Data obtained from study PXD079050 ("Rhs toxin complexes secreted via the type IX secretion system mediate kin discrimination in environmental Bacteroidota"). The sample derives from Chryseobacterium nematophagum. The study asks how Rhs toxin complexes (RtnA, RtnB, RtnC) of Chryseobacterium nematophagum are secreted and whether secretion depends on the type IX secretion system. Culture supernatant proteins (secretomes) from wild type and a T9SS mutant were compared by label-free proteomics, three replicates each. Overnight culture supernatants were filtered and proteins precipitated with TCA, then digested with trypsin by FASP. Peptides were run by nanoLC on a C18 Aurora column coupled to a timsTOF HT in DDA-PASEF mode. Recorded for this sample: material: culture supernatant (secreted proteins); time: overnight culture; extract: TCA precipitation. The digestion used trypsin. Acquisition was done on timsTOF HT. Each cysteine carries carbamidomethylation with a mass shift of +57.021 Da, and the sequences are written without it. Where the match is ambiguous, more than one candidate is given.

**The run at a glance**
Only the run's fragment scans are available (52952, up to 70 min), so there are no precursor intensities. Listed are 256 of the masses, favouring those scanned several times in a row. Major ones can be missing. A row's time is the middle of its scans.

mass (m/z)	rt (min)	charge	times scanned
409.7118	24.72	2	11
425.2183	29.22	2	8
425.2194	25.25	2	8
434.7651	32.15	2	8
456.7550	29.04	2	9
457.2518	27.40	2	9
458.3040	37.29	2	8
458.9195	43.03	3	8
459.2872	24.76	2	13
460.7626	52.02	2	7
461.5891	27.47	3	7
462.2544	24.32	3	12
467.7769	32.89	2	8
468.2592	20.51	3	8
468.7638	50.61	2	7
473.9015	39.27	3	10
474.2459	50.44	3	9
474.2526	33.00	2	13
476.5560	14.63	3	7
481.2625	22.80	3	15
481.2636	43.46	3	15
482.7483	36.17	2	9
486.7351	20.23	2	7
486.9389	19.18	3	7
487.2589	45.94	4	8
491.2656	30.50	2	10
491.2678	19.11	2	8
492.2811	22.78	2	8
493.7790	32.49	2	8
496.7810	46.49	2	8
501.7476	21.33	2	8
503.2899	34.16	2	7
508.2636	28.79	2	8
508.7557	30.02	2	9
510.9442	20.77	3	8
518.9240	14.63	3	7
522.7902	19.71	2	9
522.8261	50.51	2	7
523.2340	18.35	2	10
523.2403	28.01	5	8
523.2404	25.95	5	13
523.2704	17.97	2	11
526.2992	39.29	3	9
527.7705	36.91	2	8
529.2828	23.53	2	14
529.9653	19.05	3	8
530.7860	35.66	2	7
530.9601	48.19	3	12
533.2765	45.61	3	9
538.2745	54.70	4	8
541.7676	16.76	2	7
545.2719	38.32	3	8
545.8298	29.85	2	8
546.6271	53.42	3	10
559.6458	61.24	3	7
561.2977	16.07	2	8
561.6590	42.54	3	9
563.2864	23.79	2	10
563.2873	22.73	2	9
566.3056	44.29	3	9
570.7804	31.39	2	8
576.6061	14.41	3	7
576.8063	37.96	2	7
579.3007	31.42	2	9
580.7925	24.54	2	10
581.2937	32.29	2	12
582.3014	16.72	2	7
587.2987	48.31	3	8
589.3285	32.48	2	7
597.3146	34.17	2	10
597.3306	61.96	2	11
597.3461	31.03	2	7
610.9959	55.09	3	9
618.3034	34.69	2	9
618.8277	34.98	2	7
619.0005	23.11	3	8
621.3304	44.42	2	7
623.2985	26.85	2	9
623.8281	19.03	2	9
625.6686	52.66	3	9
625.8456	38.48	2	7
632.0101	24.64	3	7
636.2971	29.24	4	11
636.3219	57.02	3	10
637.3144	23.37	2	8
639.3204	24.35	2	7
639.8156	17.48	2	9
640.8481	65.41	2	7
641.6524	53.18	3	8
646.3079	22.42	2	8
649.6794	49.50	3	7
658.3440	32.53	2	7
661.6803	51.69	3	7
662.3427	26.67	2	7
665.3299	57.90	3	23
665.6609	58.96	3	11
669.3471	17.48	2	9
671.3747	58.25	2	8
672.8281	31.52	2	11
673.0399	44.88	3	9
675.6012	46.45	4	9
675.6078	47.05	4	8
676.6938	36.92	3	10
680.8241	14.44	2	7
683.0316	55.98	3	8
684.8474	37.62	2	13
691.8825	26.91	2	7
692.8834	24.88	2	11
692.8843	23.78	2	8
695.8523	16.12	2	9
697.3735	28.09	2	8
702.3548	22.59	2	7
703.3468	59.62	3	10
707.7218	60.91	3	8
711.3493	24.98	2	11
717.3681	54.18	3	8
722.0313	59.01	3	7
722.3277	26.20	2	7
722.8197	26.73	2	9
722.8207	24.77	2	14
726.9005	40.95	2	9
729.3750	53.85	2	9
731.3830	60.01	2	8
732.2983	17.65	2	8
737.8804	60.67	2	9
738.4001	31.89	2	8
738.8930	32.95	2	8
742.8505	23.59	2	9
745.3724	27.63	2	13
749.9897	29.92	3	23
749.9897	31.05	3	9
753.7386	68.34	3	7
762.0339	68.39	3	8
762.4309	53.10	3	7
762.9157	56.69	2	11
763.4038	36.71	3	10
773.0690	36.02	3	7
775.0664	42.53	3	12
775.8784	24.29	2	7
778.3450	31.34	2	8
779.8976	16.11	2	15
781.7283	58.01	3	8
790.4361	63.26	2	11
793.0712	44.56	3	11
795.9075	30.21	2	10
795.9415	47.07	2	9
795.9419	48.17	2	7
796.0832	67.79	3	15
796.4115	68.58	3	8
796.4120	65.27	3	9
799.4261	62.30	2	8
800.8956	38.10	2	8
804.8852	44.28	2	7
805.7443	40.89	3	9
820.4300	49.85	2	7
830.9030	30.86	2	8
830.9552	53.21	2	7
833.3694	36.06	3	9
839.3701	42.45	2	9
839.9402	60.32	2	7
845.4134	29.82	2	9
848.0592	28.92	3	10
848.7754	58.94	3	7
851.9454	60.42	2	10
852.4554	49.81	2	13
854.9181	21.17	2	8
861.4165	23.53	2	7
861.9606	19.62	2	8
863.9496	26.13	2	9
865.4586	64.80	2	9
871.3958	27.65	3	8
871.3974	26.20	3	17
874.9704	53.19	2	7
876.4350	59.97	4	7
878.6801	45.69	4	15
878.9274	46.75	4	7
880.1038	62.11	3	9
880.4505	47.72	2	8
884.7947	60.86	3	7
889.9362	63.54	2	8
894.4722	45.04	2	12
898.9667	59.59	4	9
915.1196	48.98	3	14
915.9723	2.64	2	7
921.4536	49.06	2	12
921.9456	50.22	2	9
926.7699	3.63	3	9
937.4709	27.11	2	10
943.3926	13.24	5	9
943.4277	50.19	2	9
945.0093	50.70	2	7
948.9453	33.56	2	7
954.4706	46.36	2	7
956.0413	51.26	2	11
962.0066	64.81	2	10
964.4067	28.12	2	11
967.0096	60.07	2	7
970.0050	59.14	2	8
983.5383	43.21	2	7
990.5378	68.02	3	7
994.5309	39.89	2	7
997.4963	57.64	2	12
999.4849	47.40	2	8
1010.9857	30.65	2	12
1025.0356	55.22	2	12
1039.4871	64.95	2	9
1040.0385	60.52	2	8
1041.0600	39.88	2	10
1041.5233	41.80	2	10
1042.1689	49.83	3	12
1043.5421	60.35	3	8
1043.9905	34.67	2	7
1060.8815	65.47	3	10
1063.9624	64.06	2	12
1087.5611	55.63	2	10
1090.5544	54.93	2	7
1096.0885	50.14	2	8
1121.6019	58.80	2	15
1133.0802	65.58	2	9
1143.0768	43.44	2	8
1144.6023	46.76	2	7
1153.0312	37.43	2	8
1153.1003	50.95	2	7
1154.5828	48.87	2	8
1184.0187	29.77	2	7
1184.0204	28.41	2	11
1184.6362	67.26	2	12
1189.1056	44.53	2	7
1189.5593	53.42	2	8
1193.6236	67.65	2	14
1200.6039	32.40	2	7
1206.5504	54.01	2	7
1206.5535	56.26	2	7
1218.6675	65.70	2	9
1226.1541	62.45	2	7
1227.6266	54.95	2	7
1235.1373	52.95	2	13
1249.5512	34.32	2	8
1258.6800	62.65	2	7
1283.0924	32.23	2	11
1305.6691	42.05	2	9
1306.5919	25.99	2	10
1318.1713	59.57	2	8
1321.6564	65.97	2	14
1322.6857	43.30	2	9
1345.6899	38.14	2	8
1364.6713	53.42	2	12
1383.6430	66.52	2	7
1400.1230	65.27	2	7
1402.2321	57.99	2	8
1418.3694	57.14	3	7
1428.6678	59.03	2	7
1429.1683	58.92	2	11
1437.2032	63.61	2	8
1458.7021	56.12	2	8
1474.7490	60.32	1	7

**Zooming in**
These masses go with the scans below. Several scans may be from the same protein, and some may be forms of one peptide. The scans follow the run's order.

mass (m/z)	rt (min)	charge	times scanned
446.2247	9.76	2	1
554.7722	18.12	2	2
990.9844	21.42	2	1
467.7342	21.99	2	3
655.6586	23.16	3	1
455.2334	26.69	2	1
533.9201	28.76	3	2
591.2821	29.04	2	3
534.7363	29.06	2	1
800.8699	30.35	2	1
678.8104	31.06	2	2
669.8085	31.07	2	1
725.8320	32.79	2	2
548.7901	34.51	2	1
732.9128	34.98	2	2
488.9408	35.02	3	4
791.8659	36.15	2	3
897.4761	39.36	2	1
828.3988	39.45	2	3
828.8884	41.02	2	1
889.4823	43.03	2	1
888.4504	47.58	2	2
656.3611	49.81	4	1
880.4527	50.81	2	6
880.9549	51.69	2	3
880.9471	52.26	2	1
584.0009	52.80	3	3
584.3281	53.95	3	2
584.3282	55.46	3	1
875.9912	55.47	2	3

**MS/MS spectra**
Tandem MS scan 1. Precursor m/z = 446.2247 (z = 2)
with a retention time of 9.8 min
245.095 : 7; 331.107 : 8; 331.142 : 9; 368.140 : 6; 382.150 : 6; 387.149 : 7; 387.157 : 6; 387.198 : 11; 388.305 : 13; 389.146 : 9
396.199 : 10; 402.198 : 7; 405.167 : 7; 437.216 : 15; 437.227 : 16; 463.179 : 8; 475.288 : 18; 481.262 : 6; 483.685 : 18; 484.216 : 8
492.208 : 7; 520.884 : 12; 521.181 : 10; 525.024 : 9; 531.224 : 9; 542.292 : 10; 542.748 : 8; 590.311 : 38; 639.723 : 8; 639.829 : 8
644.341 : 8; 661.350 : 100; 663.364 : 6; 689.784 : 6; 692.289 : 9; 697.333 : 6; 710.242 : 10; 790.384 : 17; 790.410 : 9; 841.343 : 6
Peak identities: 475.288 y4, 590.311 y5, 661.350 y6, 790.384 y7, 437.216 precursor-H2O^2, 387.149 internal ADEA
Candidates, best first:
1. TEADEAKK, 0.98

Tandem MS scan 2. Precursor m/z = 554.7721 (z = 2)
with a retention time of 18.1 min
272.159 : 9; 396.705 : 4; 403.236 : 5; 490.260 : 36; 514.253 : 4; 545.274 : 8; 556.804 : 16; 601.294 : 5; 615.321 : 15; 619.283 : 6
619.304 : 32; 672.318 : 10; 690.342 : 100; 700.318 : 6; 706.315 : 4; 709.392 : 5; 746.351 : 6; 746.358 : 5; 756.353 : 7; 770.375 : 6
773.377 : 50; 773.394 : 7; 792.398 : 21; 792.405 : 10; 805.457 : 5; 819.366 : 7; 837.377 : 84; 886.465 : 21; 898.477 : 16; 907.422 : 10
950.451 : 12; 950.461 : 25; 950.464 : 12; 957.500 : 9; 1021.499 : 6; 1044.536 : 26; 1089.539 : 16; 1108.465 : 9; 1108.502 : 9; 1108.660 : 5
Peak identities: 403.236 y3, 490.260 y4, 619.304 y5, 690.342 y6, 837.377 y7, 950.461 y8, 1021.499 y9, 272.159 b3, 619.283 b6, 706.315 b7, 601.294 y5-H2O, 773.377 y7-CH4SO, 819.366 y7-H2O, 886.465 y8-CH4SO, 957.500 y9-CH4SO
Candidates, best first:
1. SALM[+15.9949]AESQQK, 0.99

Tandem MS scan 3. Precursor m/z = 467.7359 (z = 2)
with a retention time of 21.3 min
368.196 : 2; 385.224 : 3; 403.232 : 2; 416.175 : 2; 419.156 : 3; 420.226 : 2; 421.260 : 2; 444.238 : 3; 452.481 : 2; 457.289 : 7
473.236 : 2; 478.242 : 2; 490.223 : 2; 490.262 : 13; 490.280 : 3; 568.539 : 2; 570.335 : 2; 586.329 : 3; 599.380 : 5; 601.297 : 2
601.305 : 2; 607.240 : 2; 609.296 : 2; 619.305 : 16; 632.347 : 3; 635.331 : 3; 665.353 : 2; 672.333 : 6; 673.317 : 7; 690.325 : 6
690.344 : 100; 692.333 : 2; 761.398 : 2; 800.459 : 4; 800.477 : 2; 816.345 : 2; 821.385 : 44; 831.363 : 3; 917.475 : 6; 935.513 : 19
Compared with scan 2, this peptide measures about 174.07 Da lighter. The peaks in common include scan 2's y3, y4, y5 and y6.
Peak identities: 403.232 y3, 490.262 y4, 619.305 y5, 690.344 y6, 821.385 y7, 473.236 y4-NH3, 601.297 y5-H2O, 672.333 y6-H2O, 673.317 y6-NH3
Candidates, best first:
1. LMAESQQK, 0.99

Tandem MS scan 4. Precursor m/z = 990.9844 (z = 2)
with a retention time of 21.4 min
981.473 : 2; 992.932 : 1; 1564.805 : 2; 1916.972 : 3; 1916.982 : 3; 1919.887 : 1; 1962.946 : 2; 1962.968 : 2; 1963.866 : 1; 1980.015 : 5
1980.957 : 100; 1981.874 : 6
Peak identities: 1564.805 y14, 1980.957 precursor
Candidates, best first:
1. TEADEAKKSALM[+15.9949]AESQQK, 0.60

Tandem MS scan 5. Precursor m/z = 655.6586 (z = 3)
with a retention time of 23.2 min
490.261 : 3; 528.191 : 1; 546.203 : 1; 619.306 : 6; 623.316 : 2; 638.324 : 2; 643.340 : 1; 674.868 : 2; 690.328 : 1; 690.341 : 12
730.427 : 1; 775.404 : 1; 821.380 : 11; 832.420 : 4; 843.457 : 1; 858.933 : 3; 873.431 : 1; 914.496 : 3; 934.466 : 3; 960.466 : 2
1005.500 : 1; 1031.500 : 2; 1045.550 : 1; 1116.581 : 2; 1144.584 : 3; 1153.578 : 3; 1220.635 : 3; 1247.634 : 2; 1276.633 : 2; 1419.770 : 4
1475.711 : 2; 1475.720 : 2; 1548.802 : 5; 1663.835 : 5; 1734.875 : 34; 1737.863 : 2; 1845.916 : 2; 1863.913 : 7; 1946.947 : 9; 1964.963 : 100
Against scan 3, this peptide measures about 1030.50 Da heavier. Recurring here: that scan's y4, y5, y6 and y7.
Peak identities: 490.261 y4, 619.306 y5, 690.341 y6, 821.380 y7, 934.466 y8, 1005.500 y9, 1220.635 y11, 674.868 y12^2, 1419.770 y13, 1548.802 y14, 1663.835 y15, 832.420 y15^2, 1734.875 y16, 1863.913 y17, 546.203 b5, 873.431 b8, 960.466 b9, 1031.500 b10, 1144.584 b11, 638.324 b12^2, 1475.711 b14, 858.933 y16-H2O^2, 1845.916 y17-H2O, 528.191 b5-H2O, 1964.963 precursor
Candidates, best first:
1. TEADEAKKSALMAESQQK, 0.99

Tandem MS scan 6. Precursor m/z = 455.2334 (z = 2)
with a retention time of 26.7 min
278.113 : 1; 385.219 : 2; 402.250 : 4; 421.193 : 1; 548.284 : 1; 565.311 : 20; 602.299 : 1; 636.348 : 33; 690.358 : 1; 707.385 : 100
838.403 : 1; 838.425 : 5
Peak identities: 402.250 y3, 565.311 y4, 636.348 y5, 707.385 y6, 838.425 y7, 385.219 y3-NH3, 548.284 y4-NH3, 690.358 y6-NH3, 278.113 internal YN
Candidates, best first:
1. AMAAYNIR, 0.99

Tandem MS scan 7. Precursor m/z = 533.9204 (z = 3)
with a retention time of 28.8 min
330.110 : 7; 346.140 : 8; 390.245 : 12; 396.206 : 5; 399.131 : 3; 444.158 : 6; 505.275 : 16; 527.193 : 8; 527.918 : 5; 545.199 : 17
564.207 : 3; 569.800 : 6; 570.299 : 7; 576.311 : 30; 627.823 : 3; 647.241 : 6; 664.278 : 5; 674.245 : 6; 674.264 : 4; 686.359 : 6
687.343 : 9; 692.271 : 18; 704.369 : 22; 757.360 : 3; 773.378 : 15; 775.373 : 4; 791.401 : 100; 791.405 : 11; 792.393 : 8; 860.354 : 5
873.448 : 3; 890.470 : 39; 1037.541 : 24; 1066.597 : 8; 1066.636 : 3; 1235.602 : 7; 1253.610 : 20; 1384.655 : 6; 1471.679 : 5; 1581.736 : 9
Peak identities: 390.245 y3, 505.275 y4, 576.311 y5, 704.369 y6, 791.401 y7, 396.206 y7^2, 890.470 y8, 1037.541 y9, 569.800 y10^2, 1253.610 y11, 1384.655 y12, 1471.679 y13, 686.359 y6-H2O, 687.343 y6-NH3, 773.378 y7-H2O, 873.448 y8-NH3, 1235.602 y11-H2O, 330.110 b3-NH3, 444.158 b4-H2O, 545.199 b5-H2O, 692.271 b6-H2O, 527.918 precursor-H2O^3, 570.299 y10^2 isotope
Candidates, best first:
1. QSMDTFVSQADKSR, 0.99

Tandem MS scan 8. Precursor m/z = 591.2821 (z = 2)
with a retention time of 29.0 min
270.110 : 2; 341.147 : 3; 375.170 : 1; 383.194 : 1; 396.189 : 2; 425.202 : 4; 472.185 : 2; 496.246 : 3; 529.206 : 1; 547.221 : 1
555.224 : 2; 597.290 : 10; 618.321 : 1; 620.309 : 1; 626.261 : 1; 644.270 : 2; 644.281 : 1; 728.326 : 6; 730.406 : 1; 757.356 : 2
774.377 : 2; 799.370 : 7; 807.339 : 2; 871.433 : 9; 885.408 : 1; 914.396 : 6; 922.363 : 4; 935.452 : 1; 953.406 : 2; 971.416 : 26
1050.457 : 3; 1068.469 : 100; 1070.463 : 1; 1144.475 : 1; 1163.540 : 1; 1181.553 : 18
Peak identities: 425.202 y3, 496.246 y4, 597.290 y5, 728.326 y6, 799.370 y7, 914.396 y8, 971.416 y9, 1068.469 y10, 383.194 b4, 757.356 b8, 953.406 y9-H2O, 1050.457 y10-H2O, 1181.553 precursor, 270.110 internal PGD, 341.147 internal PGDA, 375.170 internal AMTA, 472.185 internal PGDAM
Candidates, best first:
1. IPGDAMTAYDK, 0.99

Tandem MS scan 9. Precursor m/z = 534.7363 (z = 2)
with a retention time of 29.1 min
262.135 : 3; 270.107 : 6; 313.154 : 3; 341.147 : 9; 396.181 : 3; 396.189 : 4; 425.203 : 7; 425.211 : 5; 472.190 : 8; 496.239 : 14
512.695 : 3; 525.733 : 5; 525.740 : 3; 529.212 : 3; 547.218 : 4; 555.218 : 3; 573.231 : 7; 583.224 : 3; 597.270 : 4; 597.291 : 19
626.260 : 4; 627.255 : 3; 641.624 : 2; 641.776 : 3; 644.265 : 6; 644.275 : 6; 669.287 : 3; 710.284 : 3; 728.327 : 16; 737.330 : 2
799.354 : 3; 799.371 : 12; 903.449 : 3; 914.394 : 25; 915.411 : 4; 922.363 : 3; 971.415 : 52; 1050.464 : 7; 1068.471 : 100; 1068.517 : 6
Compared with scan 8, this peptide measures about 113.09 Da lighter. The peaks in common include scan 8's y3, y4, y5, y6, y7, y8 and y9. Moved by the same mass: that scan's b4 to 270.107 (b3 here), b8 to 644.275 (b7 here).
Peak identities: 262.135 y2, 425.203 y3, 496.239 y4, 597.291 y5, 728.327 y6, 799.371 y7, 914.394 y8, 971.415 y9, 270.107 b3, 341.147 b4, 472.190 b5, 573.231 b6, 644.275 b7, 922.363 b9, 555.218 b6-H2O, 626.260 b7-H2O, 525.733 precursor-H2O^2, 1068.471 precursor
Candidates, best first:
1. PGDAMTAYDK, 0.99

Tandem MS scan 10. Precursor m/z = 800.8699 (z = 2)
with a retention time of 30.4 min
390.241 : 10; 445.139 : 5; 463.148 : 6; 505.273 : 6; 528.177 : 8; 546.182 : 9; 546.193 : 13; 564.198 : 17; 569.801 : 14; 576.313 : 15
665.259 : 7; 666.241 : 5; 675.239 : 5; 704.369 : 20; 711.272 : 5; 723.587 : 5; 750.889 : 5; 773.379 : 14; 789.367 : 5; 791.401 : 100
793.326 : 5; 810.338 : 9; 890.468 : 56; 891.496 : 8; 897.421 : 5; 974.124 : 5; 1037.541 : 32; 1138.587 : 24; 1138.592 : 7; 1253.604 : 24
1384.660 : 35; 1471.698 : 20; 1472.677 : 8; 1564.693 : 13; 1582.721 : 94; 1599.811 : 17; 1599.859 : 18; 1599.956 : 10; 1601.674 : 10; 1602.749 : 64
Relative to scan 7, this peptide measures about 0.99 Da heavier. Recurring here: that scan's y6, y7, y8, y9, y10^2, y11, y12 and y13.
Peak identities: 390.241 y3, 505.273 y4, 576.313 y5, 704.369 y6, 791.401 y7, 890.468 y8, 1037.541 y9, 1138.587 y10, 569.801 y10^2, 1253.604 y11, 1384.660 y12, 1471.698 y13, 463.148 b4, 564.198 b5, 711.272 b6, 810.338 b7, 773.379 y7-H2O, 445.139 b4-H2O, 546.182 b5-H2O
Candidates, best first:
1. Q[+0.9840]SMDTFVSQADKSR, 0.95

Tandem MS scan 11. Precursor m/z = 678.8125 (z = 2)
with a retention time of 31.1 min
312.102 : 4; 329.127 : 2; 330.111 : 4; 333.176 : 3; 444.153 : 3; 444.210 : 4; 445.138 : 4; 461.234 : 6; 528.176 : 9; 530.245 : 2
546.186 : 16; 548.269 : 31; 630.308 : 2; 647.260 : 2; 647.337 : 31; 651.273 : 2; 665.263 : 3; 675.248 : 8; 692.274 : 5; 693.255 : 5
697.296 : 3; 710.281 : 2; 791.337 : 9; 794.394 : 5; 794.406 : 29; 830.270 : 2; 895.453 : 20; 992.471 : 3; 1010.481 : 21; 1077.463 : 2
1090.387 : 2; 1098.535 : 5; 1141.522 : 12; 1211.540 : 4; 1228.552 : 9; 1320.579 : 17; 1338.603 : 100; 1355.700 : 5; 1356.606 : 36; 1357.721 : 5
Against scan 7, the neutral mass is about 243.13 Da lighter. Shifted by that mass: scan 7's y5 to 333.176 (y3 here), y6 to 461.234 (y4 here), y7 to 548.269 (y5 here), y8 to 647.337 (y6 here), y9 to 794.406 (y7 here).
Peak identities: 333.176 y3, 461.234 y4, 548.269 y5, 647.337 y6, 794.406 y7, 895.453 y8, 1010.481 y9, 1141.522 y10, 1228.552 y11, 710.281 b6, 444.210 y4-NH3, 630.308 y6-NH3, 992.471 y9-H2O, 329.127 b3-H2O, 330.111 b3-NH3, 444.153 b4-H2O, 445.138 b4-NH3, 546.186 b5-NH3, 692.274 b6-H2O, 693.255 b6-NH3, 791.337 b7-H2O, 1077.463 b10-H2O, 1356.606 precursor
Candidates, best first:
1. QSMDTFVSQADK, 0.99

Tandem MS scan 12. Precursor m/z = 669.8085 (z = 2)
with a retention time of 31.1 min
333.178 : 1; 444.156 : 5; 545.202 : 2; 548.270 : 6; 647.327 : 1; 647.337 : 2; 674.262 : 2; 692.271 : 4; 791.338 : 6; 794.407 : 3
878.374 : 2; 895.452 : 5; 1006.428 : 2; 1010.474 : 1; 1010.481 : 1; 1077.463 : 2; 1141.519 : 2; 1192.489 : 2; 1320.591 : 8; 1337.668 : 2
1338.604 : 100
Compared with scan 11, this peptide measures about 18.01 Da lighter. Shared peaks include that scan's y3, y5, y6, y7, y8, y9 and y10. Moved by the same mass: scan 11's b6 to 692.271.
Peak identities: 333.178 y3, 548.270 y5, 647.337 y6, 794.407 y7, 895.452 y8, 1010.481 y9, 1141.519 y10, 444.156 b4, 545.202 b5, 692.271 b6, 791.338 b7, 878.374 b8, 1006.428 b9, 1077.463 b10, 1192.489 b11, 674.262 b6-H2O, 1338.604 precursor
Candidates, best first:
1. QS[-18.0106]MDTFVSQADK, 0.85

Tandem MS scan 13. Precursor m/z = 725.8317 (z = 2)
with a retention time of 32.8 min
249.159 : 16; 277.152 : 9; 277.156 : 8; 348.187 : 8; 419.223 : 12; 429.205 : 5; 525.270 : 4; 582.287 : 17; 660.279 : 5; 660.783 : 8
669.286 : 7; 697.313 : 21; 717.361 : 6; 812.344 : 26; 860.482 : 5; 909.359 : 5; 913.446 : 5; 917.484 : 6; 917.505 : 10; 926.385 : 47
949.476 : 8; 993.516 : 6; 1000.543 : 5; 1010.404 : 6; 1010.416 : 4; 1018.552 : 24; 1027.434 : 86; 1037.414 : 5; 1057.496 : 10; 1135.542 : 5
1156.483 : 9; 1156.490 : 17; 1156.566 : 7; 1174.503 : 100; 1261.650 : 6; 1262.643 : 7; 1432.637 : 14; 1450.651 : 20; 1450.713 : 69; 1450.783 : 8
Peak identities: 348.187 y3, 419.223 y4, 582.287 y5, 697.313 y6, 812.344 y7, 926.385 y8, 1027.434 y9, 1174.503 y10, 669.286 y11^2, 277.156 b2, 525.270 b4, 909.359 y8-NH3, 1010.404 y9-NH3, 1156.490 y10-H2O, 660.279 y11-H2O^2, 249.159 a2, 1450.651 precursor
Candidates, best first:
1. LYFTNDDYANSK, 0.99

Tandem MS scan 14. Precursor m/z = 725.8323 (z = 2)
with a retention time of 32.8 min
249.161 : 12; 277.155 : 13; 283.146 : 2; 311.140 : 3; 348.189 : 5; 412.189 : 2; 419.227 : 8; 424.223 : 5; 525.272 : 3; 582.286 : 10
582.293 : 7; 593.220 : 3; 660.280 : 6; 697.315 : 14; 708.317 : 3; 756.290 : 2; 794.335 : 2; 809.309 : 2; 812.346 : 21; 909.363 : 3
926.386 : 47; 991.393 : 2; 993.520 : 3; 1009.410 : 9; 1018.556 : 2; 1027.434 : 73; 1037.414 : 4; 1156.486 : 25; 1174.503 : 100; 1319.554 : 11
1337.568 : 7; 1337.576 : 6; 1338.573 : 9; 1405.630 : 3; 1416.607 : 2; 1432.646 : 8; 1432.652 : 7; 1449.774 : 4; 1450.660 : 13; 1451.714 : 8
Same precursor as scan 13 and at about the same time. Recurring here: that scan's y3, y4, y5, y6, y7, y8, y9 and y10.
Peak identities: 348.189 y3, 419.227 y4, 582.286 y5, 697.315 y6, 812.346 y7, 926.386 y8, 1027.434 y9, 1174.503 y10, 1337.568 y11, 277.155 b2, 424.223 b3, 525.272 b4, 794.335 y7-H2O, 909.363 y8-NH3, 1156.486 y10-H2O, 1319.554 y11-H2O, 660.280 y11-H2O^2, 249.161 a2, 1450.660 precursor, 283.146 internal YF-CO, 311.140 internal YF, 412.189 internal YFT, 1338.573 y11 isotope
Candidates, best first:
1. LYFTNDDYANSK, 0.99

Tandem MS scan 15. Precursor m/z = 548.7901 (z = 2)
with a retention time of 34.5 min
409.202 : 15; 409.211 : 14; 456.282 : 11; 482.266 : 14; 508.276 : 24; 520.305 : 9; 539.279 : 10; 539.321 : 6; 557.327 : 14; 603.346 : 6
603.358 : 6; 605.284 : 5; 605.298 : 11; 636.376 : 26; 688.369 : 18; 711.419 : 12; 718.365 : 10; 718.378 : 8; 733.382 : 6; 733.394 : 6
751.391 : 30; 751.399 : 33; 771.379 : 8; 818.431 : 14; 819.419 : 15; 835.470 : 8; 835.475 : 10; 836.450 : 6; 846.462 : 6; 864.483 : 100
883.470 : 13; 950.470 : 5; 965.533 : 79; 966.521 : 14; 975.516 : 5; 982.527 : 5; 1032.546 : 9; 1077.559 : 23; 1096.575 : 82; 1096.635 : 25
Peak identities: 409.211 y3, 508.276 y4, 636.376 y5, 751.399 y6, 864.483 y7, 965.533 y8, 688.369 b6, 950.470 b8, 733.394 y6-H2O, 846.462 y7-H2O, 1096.575 precursor, 456.282 internal LDKV
Candidates, best first:
1. MTLDKVFDK, 0.99

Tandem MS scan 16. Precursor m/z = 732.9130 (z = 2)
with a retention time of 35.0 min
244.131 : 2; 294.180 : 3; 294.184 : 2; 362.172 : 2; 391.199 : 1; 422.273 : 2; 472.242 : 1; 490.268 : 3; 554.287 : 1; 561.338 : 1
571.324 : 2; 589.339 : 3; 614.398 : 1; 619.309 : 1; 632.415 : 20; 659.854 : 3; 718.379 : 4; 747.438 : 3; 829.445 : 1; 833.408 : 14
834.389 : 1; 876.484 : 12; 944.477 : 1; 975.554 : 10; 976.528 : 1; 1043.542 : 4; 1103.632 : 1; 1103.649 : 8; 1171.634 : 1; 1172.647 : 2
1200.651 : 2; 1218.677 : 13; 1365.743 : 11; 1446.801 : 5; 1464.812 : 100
Peak identities: 294.180 y2, 422.273 y3, 632.415 y5, 747.438 y6, 876.484 y7, 975.554 y8, 1103.649 y9, 1218.677 y10, 1365.743 y11, 362.172 b3, 490.268 b4, 589.339 b5, 718.379 b6, 833.408 b7, 1043.542 b9, 1171.634 b10, 659.854 b11^2, 571.324 b5-H2O, 561.338 a5, 1464.812 precursor, 244.131 internal DK, 391.199 internal FDK, 472.242 internal DKVE, 1172.647 b10 isotope
Candidates, best first:
1. VFDKVEDPIKFK, 0.99

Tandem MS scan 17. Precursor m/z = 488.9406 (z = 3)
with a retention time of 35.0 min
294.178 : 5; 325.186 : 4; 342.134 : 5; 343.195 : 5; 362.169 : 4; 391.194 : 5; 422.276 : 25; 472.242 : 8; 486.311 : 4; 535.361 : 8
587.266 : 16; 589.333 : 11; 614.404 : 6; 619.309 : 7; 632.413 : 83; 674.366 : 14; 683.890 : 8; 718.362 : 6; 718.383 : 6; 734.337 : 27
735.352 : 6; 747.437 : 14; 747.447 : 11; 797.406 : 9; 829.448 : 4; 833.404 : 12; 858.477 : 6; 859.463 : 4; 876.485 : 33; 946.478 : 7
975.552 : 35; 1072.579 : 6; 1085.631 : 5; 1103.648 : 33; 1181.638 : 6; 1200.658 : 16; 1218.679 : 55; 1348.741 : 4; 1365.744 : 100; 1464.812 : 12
The same neutral mass as scan 16, in a different charge state and at about the same time. The peaks in common include that scan's y3, y5, y6, y7, y8, y9, y10 and y11.
Peak identities: 294.178 y2, 422.276 y3, 535.361 y4, 632.413 y5, 747.437 y6, 876.485 y7, 975.552 y8, 1103.648 y9, 1218.679 y10, 1365.744 y11, 362.169 b3, 589.333 b5, 718.383 b6, 833.404 b7, 858.477 y7-H2O, 859.463 y7-NH3, 1085.631 y9-H2O, 1200.658 y10-H2O, 674.366 y11-H2O^2, 1464.812 precursor, 343.195 internal DKV, 472.242 internal DKVE, 486.311 internal PIKF
Candidates, best first:
1. VFDKVEDPIKFK, 0.99

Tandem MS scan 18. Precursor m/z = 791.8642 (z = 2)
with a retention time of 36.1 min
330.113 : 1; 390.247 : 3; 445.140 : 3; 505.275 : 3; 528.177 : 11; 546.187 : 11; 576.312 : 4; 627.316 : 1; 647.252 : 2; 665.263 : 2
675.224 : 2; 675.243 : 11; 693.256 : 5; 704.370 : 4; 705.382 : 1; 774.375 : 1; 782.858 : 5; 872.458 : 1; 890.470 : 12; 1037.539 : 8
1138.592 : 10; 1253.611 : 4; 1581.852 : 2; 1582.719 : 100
Against scan 7, this peptide measures about 17.03 Da lighter. Shared peaks include that scan's y3, y4, y5, y6, y8, y9 and y11.
Peak identities: 390.247 y3, 505.275 y4, 576.312 y5, 704.370 y6, 890.470 y8, 1037.539 y9, 1138.592 y10, 1253.611 y11, 627.316 y11^2, 330.113 b3, 445.140 b4, 546.187 b5, 693.256 b6, 774.375 y7-NH3, 872.458 y8-H2O, 528.177 b5-H2O, 675.243 b6-H2O, 665.263 a6, 782.858 precursor-H2O^2, 1582.719 precursor
Candidates, best first:
1. [-17.0265]-QSMDTFVSQADKSR, 0.99

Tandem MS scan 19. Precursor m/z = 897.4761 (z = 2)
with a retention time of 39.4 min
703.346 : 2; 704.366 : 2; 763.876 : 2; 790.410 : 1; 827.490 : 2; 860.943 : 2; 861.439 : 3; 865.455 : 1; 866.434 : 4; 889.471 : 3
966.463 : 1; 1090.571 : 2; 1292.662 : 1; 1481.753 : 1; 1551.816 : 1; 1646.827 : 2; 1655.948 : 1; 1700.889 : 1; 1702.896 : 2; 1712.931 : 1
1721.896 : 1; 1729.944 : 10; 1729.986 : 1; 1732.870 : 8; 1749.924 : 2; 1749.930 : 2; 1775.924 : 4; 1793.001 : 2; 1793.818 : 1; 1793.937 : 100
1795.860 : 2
Peak identities: 1090.571 y9, 704.366 b6, 966.463 b8, 1793.937 precursor
Candidates, best first:
1. M[+15.9949]TLDKVFDKVEDPIK, 0.60

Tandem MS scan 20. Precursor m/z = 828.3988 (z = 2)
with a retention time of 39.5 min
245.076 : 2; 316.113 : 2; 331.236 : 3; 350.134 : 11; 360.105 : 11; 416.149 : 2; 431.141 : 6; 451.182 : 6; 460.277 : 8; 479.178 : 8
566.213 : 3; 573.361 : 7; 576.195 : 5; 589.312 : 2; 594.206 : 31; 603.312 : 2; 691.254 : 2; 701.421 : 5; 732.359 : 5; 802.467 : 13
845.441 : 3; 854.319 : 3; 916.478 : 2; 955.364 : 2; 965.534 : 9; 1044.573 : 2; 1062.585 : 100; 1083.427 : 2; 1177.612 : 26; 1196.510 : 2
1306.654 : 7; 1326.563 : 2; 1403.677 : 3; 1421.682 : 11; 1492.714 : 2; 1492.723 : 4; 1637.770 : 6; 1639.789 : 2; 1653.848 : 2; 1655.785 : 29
Peak identities: 331.236 y3, 460.277 y4, 573.361 y5, 701.421 y6, 802.467 y7, 965.534 y8, 1062.585 y9, 1177.612 y10, 589.312 y10^2, 1306.654 y11, 1421.682 y12, 1492.714 y13, 350.134 b3, 479.178 b4, 594.206 b5, 691.254 b6, 854.319 b7, 955.364 b8, 1083.427 b9, 1196.510 b10, 1044.573 y9-H2O, 1403.677 y12-H2O, 576.195 b5-H2O, 451.182 a4, 566.213 a5, 1655.785 precursor, 245.076 internal DE, 316.113 internal ADE, 360.105 internal DED, 431.141 internal ADED, 603.312 internal PYTQL, 732.359 internal PYTQLE
Candidates, best first:
1. YADEDPYTQLEIAK, 0.99

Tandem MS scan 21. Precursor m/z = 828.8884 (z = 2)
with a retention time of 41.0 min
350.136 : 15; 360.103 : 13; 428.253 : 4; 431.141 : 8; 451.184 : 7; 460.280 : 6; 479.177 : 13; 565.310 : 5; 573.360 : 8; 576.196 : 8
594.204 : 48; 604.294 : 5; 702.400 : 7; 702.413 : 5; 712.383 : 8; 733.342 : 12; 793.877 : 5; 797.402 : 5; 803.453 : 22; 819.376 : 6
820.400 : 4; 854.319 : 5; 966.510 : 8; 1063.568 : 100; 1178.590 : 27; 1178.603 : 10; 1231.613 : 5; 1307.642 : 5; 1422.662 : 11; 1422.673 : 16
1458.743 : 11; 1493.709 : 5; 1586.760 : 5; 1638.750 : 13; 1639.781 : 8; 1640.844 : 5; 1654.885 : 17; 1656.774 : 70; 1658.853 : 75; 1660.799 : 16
Relative to scan 20, the neutral mass is about 0.98 Da heavier. Shared peaks include scan 20's b3, b4, b5, b7, y4 and y5. Shifted by that mass: scan 20's y6 to 702.400, y7 to 803.453, y8 to 966.510, y9 to 1063.568, y10 to 1178.590.
Peak identities: 460.280 y4, 573.360 y5, 702.400 y6, 803.453 y7, 966.510 y8, 1063.568 y9, 1178.590 y10, 1307.642 y11, 1422.662 y12, 1493.709 y13, 350.136 b3, 479.177 b4, 594.204 b5, 854.319 b7, 576.196 b5-H2O, 451.184 a4, 1656.774 precursor, 360.103 internal DED, 431.141 internal ADED, 604.294 internal PYTQ[+0.9840]L, 733.342 internal PYTQ[+0.9840]LE
Candidates, best first:
1. YADEDPYTQ[+0.9840]LEIAK, 0.99

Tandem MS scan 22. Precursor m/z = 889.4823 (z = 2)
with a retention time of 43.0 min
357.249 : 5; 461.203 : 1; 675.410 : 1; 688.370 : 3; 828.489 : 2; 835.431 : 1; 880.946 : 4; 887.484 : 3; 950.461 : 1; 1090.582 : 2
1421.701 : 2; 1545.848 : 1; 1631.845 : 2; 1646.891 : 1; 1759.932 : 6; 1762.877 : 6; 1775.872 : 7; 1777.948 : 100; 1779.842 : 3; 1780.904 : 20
Against scan 15, this peptide measures about 681.38 Da heavier. Shared peaks include scan 15's b6 and b8. Shifted by that mass: that scan's y3 to 1090.582 (y9 here), y7 to 1545.848 (y13 here), y8 to 1646.891 (y14 here).
Peak identities: 357.249 y3, 828.489 y7, 1090.582 y9, 1545.848 y13, 1646.891 y14, 461.203 b4, 688.370 b6, 835.431 b7, 950.461 b8, 1421.701 b12, 1631.845 b14, 880.946 precursor-NH3^2, 1777.948 precursor
Candidates, best first:
1. MTLDKVFDKVEDPIK, 0.99

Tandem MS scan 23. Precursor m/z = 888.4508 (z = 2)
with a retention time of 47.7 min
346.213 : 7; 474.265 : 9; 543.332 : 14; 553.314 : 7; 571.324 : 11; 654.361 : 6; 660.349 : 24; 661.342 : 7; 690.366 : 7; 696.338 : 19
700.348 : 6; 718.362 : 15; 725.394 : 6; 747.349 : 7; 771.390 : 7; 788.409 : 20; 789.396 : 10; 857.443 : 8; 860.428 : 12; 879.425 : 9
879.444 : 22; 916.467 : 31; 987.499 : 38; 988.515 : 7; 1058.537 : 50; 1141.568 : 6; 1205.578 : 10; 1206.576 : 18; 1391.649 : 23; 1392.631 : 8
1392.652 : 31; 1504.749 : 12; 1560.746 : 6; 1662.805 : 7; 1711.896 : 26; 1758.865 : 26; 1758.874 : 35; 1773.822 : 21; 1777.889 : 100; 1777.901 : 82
Peak identities: 346.213 y3, 474.265 y4, 660.349 y5, 788.409 y6, 916.467 y7, 987.499 y8, 1058.537 y9, 1205.578 y10, 1391.649 y11, 696.338 y11^2, 1504.749 y12, 1662.805 y14, 571.324 b5, 718.362 b6, 789.396 b7, 860.428 b8, 553.314 b5-H2O, 654.361 b6-CH4SO, 700.348 b6-H2O, 725.394 b7-CH4SO, 771.390 b7-H2O, 543.332 a5, 690.366 a6, 879.444 precursor-H2O^2, 1392.652 y11 isotope
Candidates, best first:
1. IGTLWM[+15.9949]AAQQWQQAK, 0.99

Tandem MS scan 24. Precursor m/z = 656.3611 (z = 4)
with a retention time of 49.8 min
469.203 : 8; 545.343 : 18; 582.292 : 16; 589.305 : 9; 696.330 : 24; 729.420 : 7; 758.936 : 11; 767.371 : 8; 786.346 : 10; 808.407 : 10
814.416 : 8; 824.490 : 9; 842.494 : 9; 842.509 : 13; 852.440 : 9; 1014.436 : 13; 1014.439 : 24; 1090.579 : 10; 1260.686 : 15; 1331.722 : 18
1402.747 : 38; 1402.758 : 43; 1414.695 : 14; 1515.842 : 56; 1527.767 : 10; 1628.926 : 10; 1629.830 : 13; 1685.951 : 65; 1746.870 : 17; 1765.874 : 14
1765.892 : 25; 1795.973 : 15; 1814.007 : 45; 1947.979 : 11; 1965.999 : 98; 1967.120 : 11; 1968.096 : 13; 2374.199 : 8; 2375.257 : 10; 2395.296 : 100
Peak identities: 1090.579 y10, 1260.686 y12, 1331.722 y13, 1402.758 y14, 1515.842 y15, 1628.926 y16, 1685.951 y17, 1814.007 y18, 2395.296 y24, 696.330 b7, 1402.747 b15-NH3, 469.203 internal PADQG, 582.292 internal PADQGL
Candidates, best first:
1. VQPADQGLQGLIAAGLAKTEADEAKK, 0.90

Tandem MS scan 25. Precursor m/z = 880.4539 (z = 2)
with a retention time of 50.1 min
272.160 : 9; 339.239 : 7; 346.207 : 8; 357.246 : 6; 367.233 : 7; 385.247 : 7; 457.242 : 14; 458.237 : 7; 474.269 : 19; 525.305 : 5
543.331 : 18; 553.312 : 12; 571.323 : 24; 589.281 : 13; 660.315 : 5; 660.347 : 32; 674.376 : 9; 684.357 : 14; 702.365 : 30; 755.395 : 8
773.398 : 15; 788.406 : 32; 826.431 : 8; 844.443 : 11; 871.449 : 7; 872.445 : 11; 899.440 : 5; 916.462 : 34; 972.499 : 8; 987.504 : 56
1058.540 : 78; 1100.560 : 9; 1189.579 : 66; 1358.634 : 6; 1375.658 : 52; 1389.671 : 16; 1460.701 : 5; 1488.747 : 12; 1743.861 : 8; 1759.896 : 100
Against scan 23, the neutral mass is about 15.99 Da lighter. Recurring here: that scan's b5, y3, y4, y5, y6, y7, y8 and y9. Moved by the same mass: scan 23's b6 to 702.365, b7 to 773.398, b8 to 844.443, y10 to 1189.579, y11 to 1375.658.
Peak identities: 346.207 y3, 474.269 y4, 660.347 y5, 788.406 y6, 916.462 y7, 987.504 y8, 1058.540 y9, 1189.579 y10, 1375.658 y11, 1488.747 y12, 272.160 b3, 385.247 b4, 571.323 b5, 702.365 b6, 773.398 b7, 844.443 b8, 972.499 b9, 1100.560 b10, 457.242 y4-NH3, 899.440 y7-NH3, 1358.634 y11-NH3, 367.233 b4-H2O, 553.312 b5-H2O, 684.357 b6-H2O, 755.395 b7-H2O, 826.431 b8-H2O, 543.331 a5, 871.449 precursor-H2O^2, 1759.896 precursor, 458.237 internal GTLW
Candidates, best first:
1. IGTLWMAAQQWQQAK, 0.99

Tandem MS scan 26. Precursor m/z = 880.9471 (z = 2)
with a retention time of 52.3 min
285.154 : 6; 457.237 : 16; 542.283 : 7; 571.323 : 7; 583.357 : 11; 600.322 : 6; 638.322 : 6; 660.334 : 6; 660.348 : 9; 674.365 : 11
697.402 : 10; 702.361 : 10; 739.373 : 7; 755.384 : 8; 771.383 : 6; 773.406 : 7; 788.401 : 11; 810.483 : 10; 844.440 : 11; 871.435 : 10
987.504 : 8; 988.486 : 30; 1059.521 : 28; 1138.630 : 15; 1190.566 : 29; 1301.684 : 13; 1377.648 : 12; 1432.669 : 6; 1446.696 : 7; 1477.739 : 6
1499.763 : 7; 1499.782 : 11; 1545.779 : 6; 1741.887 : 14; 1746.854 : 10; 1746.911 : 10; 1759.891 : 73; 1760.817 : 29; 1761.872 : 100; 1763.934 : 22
Against scan 25, the neutral mass is about 0.99 Da heavier. Shared peaks include that scan's b5, b6, b7, b8, y5 and y6. Shifted by that mass: that scan's y8 to 988.486, y9 to 1059.521, y10 to 1190.566.
Peak identities: 660.348 y5, 788.401 y6, 988.486 y8, 1059.521 y9, 1190.566 y10, 571.323 b5, 702.361 b6, 773.406 b7, 844.440 b8, 457.237 y4-NH3, 771.383 y6-NH3, 755.384 b7-H2O
Candidates, best first:
1. IGTLWMAAQ[+0.9840]QWQQAK, 0.85

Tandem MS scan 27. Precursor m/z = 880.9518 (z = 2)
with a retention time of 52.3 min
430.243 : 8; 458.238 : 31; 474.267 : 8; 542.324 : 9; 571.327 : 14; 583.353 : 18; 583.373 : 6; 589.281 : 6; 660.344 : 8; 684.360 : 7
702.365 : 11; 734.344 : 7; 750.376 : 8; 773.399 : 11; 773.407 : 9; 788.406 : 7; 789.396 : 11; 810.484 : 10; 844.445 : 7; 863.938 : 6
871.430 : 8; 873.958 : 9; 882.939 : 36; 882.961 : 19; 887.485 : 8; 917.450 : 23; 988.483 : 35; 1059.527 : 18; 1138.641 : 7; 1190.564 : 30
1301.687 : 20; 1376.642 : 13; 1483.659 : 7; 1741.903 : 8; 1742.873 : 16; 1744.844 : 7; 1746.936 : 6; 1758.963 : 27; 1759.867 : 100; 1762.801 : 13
Same precursor as scan 26 and at about the same time. Recurring here: scan 26's b6, b7, b8, y5, y6, y8, y9 and y10.
Peak identities: 474.267 y4, 660.344 y5, 788.406 y6, 917.450 y7, 988.483 y8, 1059.527 y9, 1190.564 y10, 1376.642 y11, 571.327 b5, 702.365 b6, 773.399 b7, 844.445 b8, 684.360 b6-H2O, 458.238 internal GTLW
Candidates, best first:
1. IGTLWMAAQ[+0.9840]QWQQAK, 0.70
2. IGTLWMAAQQ[+0.9840]WQQAK, 0.25

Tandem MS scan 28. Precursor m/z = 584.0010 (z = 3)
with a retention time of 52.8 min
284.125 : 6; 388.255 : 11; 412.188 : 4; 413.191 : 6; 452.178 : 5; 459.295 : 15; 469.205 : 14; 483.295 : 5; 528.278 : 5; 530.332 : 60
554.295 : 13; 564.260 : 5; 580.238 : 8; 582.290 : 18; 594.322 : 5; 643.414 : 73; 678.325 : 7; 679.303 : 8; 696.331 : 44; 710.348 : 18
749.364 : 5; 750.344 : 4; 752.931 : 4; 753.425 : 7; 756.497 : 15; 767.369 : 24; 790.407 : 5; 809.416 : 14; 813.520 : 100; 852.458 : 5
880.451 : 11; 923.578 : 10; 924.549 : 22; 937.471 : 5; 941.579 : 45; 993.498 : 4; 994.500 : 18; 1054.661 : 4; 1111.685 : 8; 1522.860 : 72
Relative to scan 24, this peptide measures about 872.43 Da lighter. The peaks in common include that scan's b7. Moved by the same mass: that scan's y12 to 388.255 (y4 here), y13 to 459.295 (y5 here), y14 to 530.332 (y6 here), y15 to 643.414 (y7 here), y16 to 756.497 (y8 here).
Peak identities: 388.255 y4, 459.295 y5, 530.332 y6, 643.414 y7, 756.497 y8, 813.520 y9, 941.579 y10, 1054.661 y11, 1111.685 y12, 1522.860 y16, 696.331 b7, 809.416 b8, 937.471 b9, 994.500 b10, 924.549 y10-NH3, 752.931 y16-H2O^2, 753.425 y16-NH3^2, 678.325 b7-H2O, 679.303 b7-NH3, 284.125 internal PAD, 469.205 internal PADQG, 582.290 internal PADQGL
Candidates, best first:
1. VQPADQGLQGLIAAGLAK, 0.99

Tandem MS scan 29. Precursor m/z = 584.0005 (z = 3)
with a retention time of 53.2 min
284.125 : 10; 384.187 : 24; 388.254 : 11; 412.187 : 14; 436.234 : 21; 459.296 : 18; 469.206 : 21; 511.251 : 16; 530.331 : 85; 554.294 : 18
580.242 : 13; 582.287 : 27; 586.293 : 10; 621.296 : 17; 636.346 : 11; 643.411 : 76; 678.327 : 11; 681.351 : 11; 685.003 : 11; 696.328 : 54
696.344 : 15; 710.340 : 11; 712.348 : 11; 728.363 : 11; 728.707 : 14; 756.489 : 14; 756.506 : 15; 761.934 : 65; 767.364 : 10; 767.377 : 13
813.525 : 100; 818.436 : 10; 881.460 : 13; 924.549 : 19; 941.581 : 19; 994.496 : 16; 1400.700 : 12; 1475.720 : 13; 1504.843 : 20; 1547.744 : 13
Same precursor as scan 28 and at about the same time. Recurring here: scan 28's b10, y4, y5, y6, y7, y8, y9 and y10.
Peak identities: 388.254 y4, 459.296 y5, 530.331 y6, 643.411 y7, 756.506 y8, 813.525 y9, 941.581 y10, 761.934 y16^2, 511.251 b5, 696.328 b7, 994.496 b10, 924.549 y10-NH3, 1504.843 y16-H2O, 621.296 b6-H2O, 678.327 b7-H2O, 284.125 internal PAD, 469.206 internal PADQG, 582.287 internal PADQGL
Candidates, best first:
1. VQPADQGLQGLIAAGLAK, 0.99

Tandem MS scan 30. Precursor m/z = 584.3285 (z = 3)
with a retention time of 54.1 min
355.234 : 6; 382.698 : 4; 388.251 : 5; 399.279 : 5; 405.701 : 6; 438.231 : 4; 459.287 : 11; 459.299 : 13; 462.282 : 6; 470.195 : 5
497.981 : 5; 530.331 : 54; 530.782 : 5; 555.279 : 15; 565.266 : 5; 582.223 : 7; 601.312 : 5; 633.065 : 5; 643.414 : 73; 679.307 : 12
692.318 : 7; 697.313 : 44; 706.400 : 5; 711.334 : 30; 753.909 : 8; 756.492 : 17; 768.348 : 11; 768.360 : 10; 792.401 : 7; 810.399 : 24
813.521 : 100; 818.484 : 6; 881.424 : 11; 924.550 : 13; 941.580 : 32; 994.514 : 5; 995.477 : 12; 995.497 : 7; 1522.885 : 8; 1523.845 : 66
Peak identities: 388.251 y4, 459.287 y5, 530.331 y6, 643.414 y7, 756.492 y8, 813.521 y9, 941.580 y10, 1522.885 y16, 697.313 b7, 810.399 b8, 995.477 b10, 924.550 y10-NH3, 679.307 b7-H2O, 792.401 b8-H2O, 355.234 internal GLIA
Candidates, best first:
1. VQ[+0.9840]PADQGLQGLIAAGLAK, 0.45
2. VQPADQ[+0.9840]GLQGLIAAGLAK, 0.45

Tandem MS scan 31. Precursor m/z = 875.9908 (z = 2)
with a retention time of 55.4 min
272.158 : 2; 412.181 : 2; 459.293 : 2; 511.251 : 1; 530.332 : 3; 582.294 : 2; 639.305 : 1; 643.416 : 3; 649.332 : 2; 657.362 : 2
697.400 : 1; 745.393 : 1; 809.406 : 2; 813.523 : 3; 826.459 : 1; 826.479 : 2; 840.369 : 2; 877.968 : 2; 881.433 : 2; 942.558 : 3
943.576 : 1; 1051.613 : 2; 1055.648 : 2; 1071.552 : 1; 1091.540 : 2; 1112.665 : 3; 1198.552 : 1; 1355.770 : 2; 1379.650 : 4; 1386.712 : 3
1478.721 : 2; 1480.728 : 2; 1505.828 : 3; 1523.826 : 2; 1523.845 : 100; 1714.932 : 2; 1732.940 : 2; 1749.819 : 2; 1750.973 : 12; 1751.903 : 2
Against scan 28, this peptide measures about 0.99 Da heavier. Recurring here: scan 28's b8, y5, y6, y7 and y9. Shifted by that mass: that scan's y10 to 942.558, y11 to 1055.648, y12 to 1112.665, y16 to 1523.845.
Peak identities: 459.293 y5, 530.332 y6, 643.416 y7, 813.523 y9, 942.558 y10, 1055.648 y11, 1112.665 y12, 1355.770 y14, 1523.845 y16, 826.459 y17^2, 511.251 b5, 639.305 b6, 809.406 b8, 1505.828 y16-H2O, 1091.540 b11-NH3, 1750.973 precursor, 412.181 internal QPAD
Candidates, best first:
1. VQPADQGLQ[+0.9840]GLIAAGLAK, 0.99

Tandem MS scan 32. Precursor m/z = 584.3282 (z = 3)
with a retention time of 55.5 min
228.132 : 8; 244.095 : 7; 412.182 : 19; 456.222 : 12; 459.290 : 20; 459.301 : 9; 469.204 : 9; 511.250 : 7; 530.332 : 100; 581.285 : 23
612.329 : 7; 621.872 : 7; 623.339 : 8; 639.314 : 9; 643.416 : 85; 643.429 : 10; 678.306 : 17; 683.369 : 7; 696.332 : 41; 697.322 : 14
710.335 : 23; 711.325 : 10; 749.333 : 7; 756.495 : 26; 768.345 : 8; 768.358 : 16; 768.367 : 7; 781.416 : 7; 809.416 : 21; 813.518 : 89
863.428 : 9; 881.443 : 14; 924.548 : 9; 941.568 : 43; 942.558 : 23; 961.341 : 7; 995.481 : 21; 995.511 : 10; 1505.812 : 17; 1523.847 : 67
Same neutral mass as scan 31, at another charge and at about the same time. The peaks in common include that scan's b6, b8, y5, y6, y7, y9, y10 and y16.
Peak identities: 459.290 y5, 530.332 y6, 643.416 y7, 756.495 y8, 813.518 y9, 942.558 y10, 1523.847 y16, 228.132 b2, 511.250 b5, 639.314 b6, 696.332 b7, 809.416 b8, 995.481 b10, 1505.812 y16-H2O, 781.416 a8, 244.095 internal DQ, 412.182 internal QPAD, 469.204 internal PADQG
Candidates, best first:
1. VQPADQGLQ[+0.9840]GLIAAGLAK, 0.95

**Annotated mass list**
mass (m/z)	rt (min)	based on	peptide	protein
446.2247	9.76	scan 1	TEADEAKK	Tetratricopeptide repeat protein (A0A3M7L824)
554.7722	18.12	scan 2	SALM[+15.9949]AESQQK	Tetratricopeptide repeat protein (A0A3M7L824)
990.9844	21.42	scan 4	TEADEAKKSALM[+15.9949]AESQQK (uncertain)	Tetratricopeptide repeat protein (A0A3M7L824), if the peptide is right
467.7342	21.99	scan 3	LMAESQQK	Tetratricopeptide repeat protein (A0A3M7L824)
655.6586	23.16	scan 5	TEADEAKKSALMAESQQK	Tetratricopeptide repeat protein (A0A3M7L824)
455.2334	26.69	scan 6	AMAAYNIR	Tetratricopeptide repeat protein (A0A3M7L824)
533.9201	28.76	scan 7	QSMDTFVSQADKSR	Tetratricopeptide repeat protein (A0A3M7L824)
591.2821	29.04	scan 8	IPGDAMTAYDK	Tetratricopeptide repeat protein (A0A3M7L824)
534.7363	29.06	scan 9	PGDAMTAYDK	Tetratricopeptide repeat protein (A0A3M7L824)
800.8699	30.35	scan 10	Q[+0.9840]SMDTFVSQADKSR	Tetratricopeptide repeat protein (A0A3M7L824)
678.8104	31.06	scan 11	QSMDTFVSQADK	Tetratricopeptide repeat protein (A0A3M7L824)
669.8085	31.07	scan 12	QS[-18.0106]MDTFVSQADK	Tetratricopeptide repeat protein (A0A3M7L824)
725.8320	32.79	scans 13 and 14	LYFTNDDYANSK	Tetratricopeptide repeat protein (A0A3M7L824)
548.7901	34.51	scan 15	MTLDKVFDK	Tetratricopeptide repeat protein (A0A3M7L824)
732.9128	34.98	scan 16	VFDKVEDPIKFK	Tetratricopeptide repeat protein (A0A3M7L824)
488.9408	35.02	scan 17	VFDKVEDPIKFK	Tetratricopeptide repeat protein (A0A3M7L824)
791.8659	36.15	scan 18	[-17.0265]-QSMDTFVSQADKSR	Tetratricopeptide repeat protein (A0A3M7L824)
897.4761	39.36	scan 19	M[+15.9949]TLDKVFDKVEDPIK (uncertain)	Tetratricopeptide repeat protein (A0A3M7L824), if the peptide is right
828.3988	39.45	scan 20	YADEDPYTQLEIAK	Tetratricopeptide repeat protein (A0A3M7L824)
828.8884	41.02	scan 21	YADEDPYTQ[+0.9840]LEIAK	Tetratricopeptide repeat protein (A0A3M7L824)
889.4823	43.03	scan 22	MTLDKVFDKVEDPIK	Tetratricopeptide repeat protein (A0A3M7L824)
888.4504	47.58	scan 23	IGTLWM[+15.9949]AAQQWQQAK	Tetratricopeptide repeat protein (A0A3M7L824)
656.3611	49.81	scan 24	VQPADQGLQGLIAAGLAKTEADEAKK	Tetratricopeptide repeat protein (A0A3M7L824)
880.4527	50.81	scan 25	IGTLWMAAQQWQQAK	Tetratricopeptide repeat protein (A0A3M7L824)
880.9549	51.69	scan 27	IGTLWMAAQ[+0.9840]QWQQAK (site uncertain)	Tetratricopeptide repeat protein (A0A3M7L824)
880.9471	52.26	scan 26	IGTLWMAAQ[+0.9840]QWQQAK	Tetratricopeptide repeat protein (A0A3M7L824)
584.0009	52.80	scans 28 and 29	VQPADQGLQGLIAAGLAK	Tetratricopeptide repeat protein (A0A3M7L824)
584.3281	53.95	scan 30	VQ[+0.9840]PADQGLQGLIAAGLAK (site uncertain)	Tetratricopeptide repeat protein (A0A3M7L824)
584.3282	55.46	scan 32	VQPADQGLQ[+0.9840]GLIAAGLAK	Tetratricopeptide repeat protein (A0A3M7L824)
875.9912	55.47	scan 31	VQPADQGLQ[+0.9840]GLIAAGLAK	Tetratricopeptide repeat protein (A0A3M7L824)

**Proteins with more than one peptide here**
- Scans 1, 2, 3, 5, 6, 7, 8, 9, 10, 11, 12, 13, 14, 15, 16, 17, 18, 20, 21, 22, 23, 24, 25, 26, 27, 28, 29, 30, 31 and 32: 17 peptides of Tetratricopeptide repeat protein (D1632_17585, A0A3M7L824). These scans cover residues 184-194, 209-223, 242-249, 266-308 and 325-374 of its 549 residues. Scans 4 and 19 may belong here too.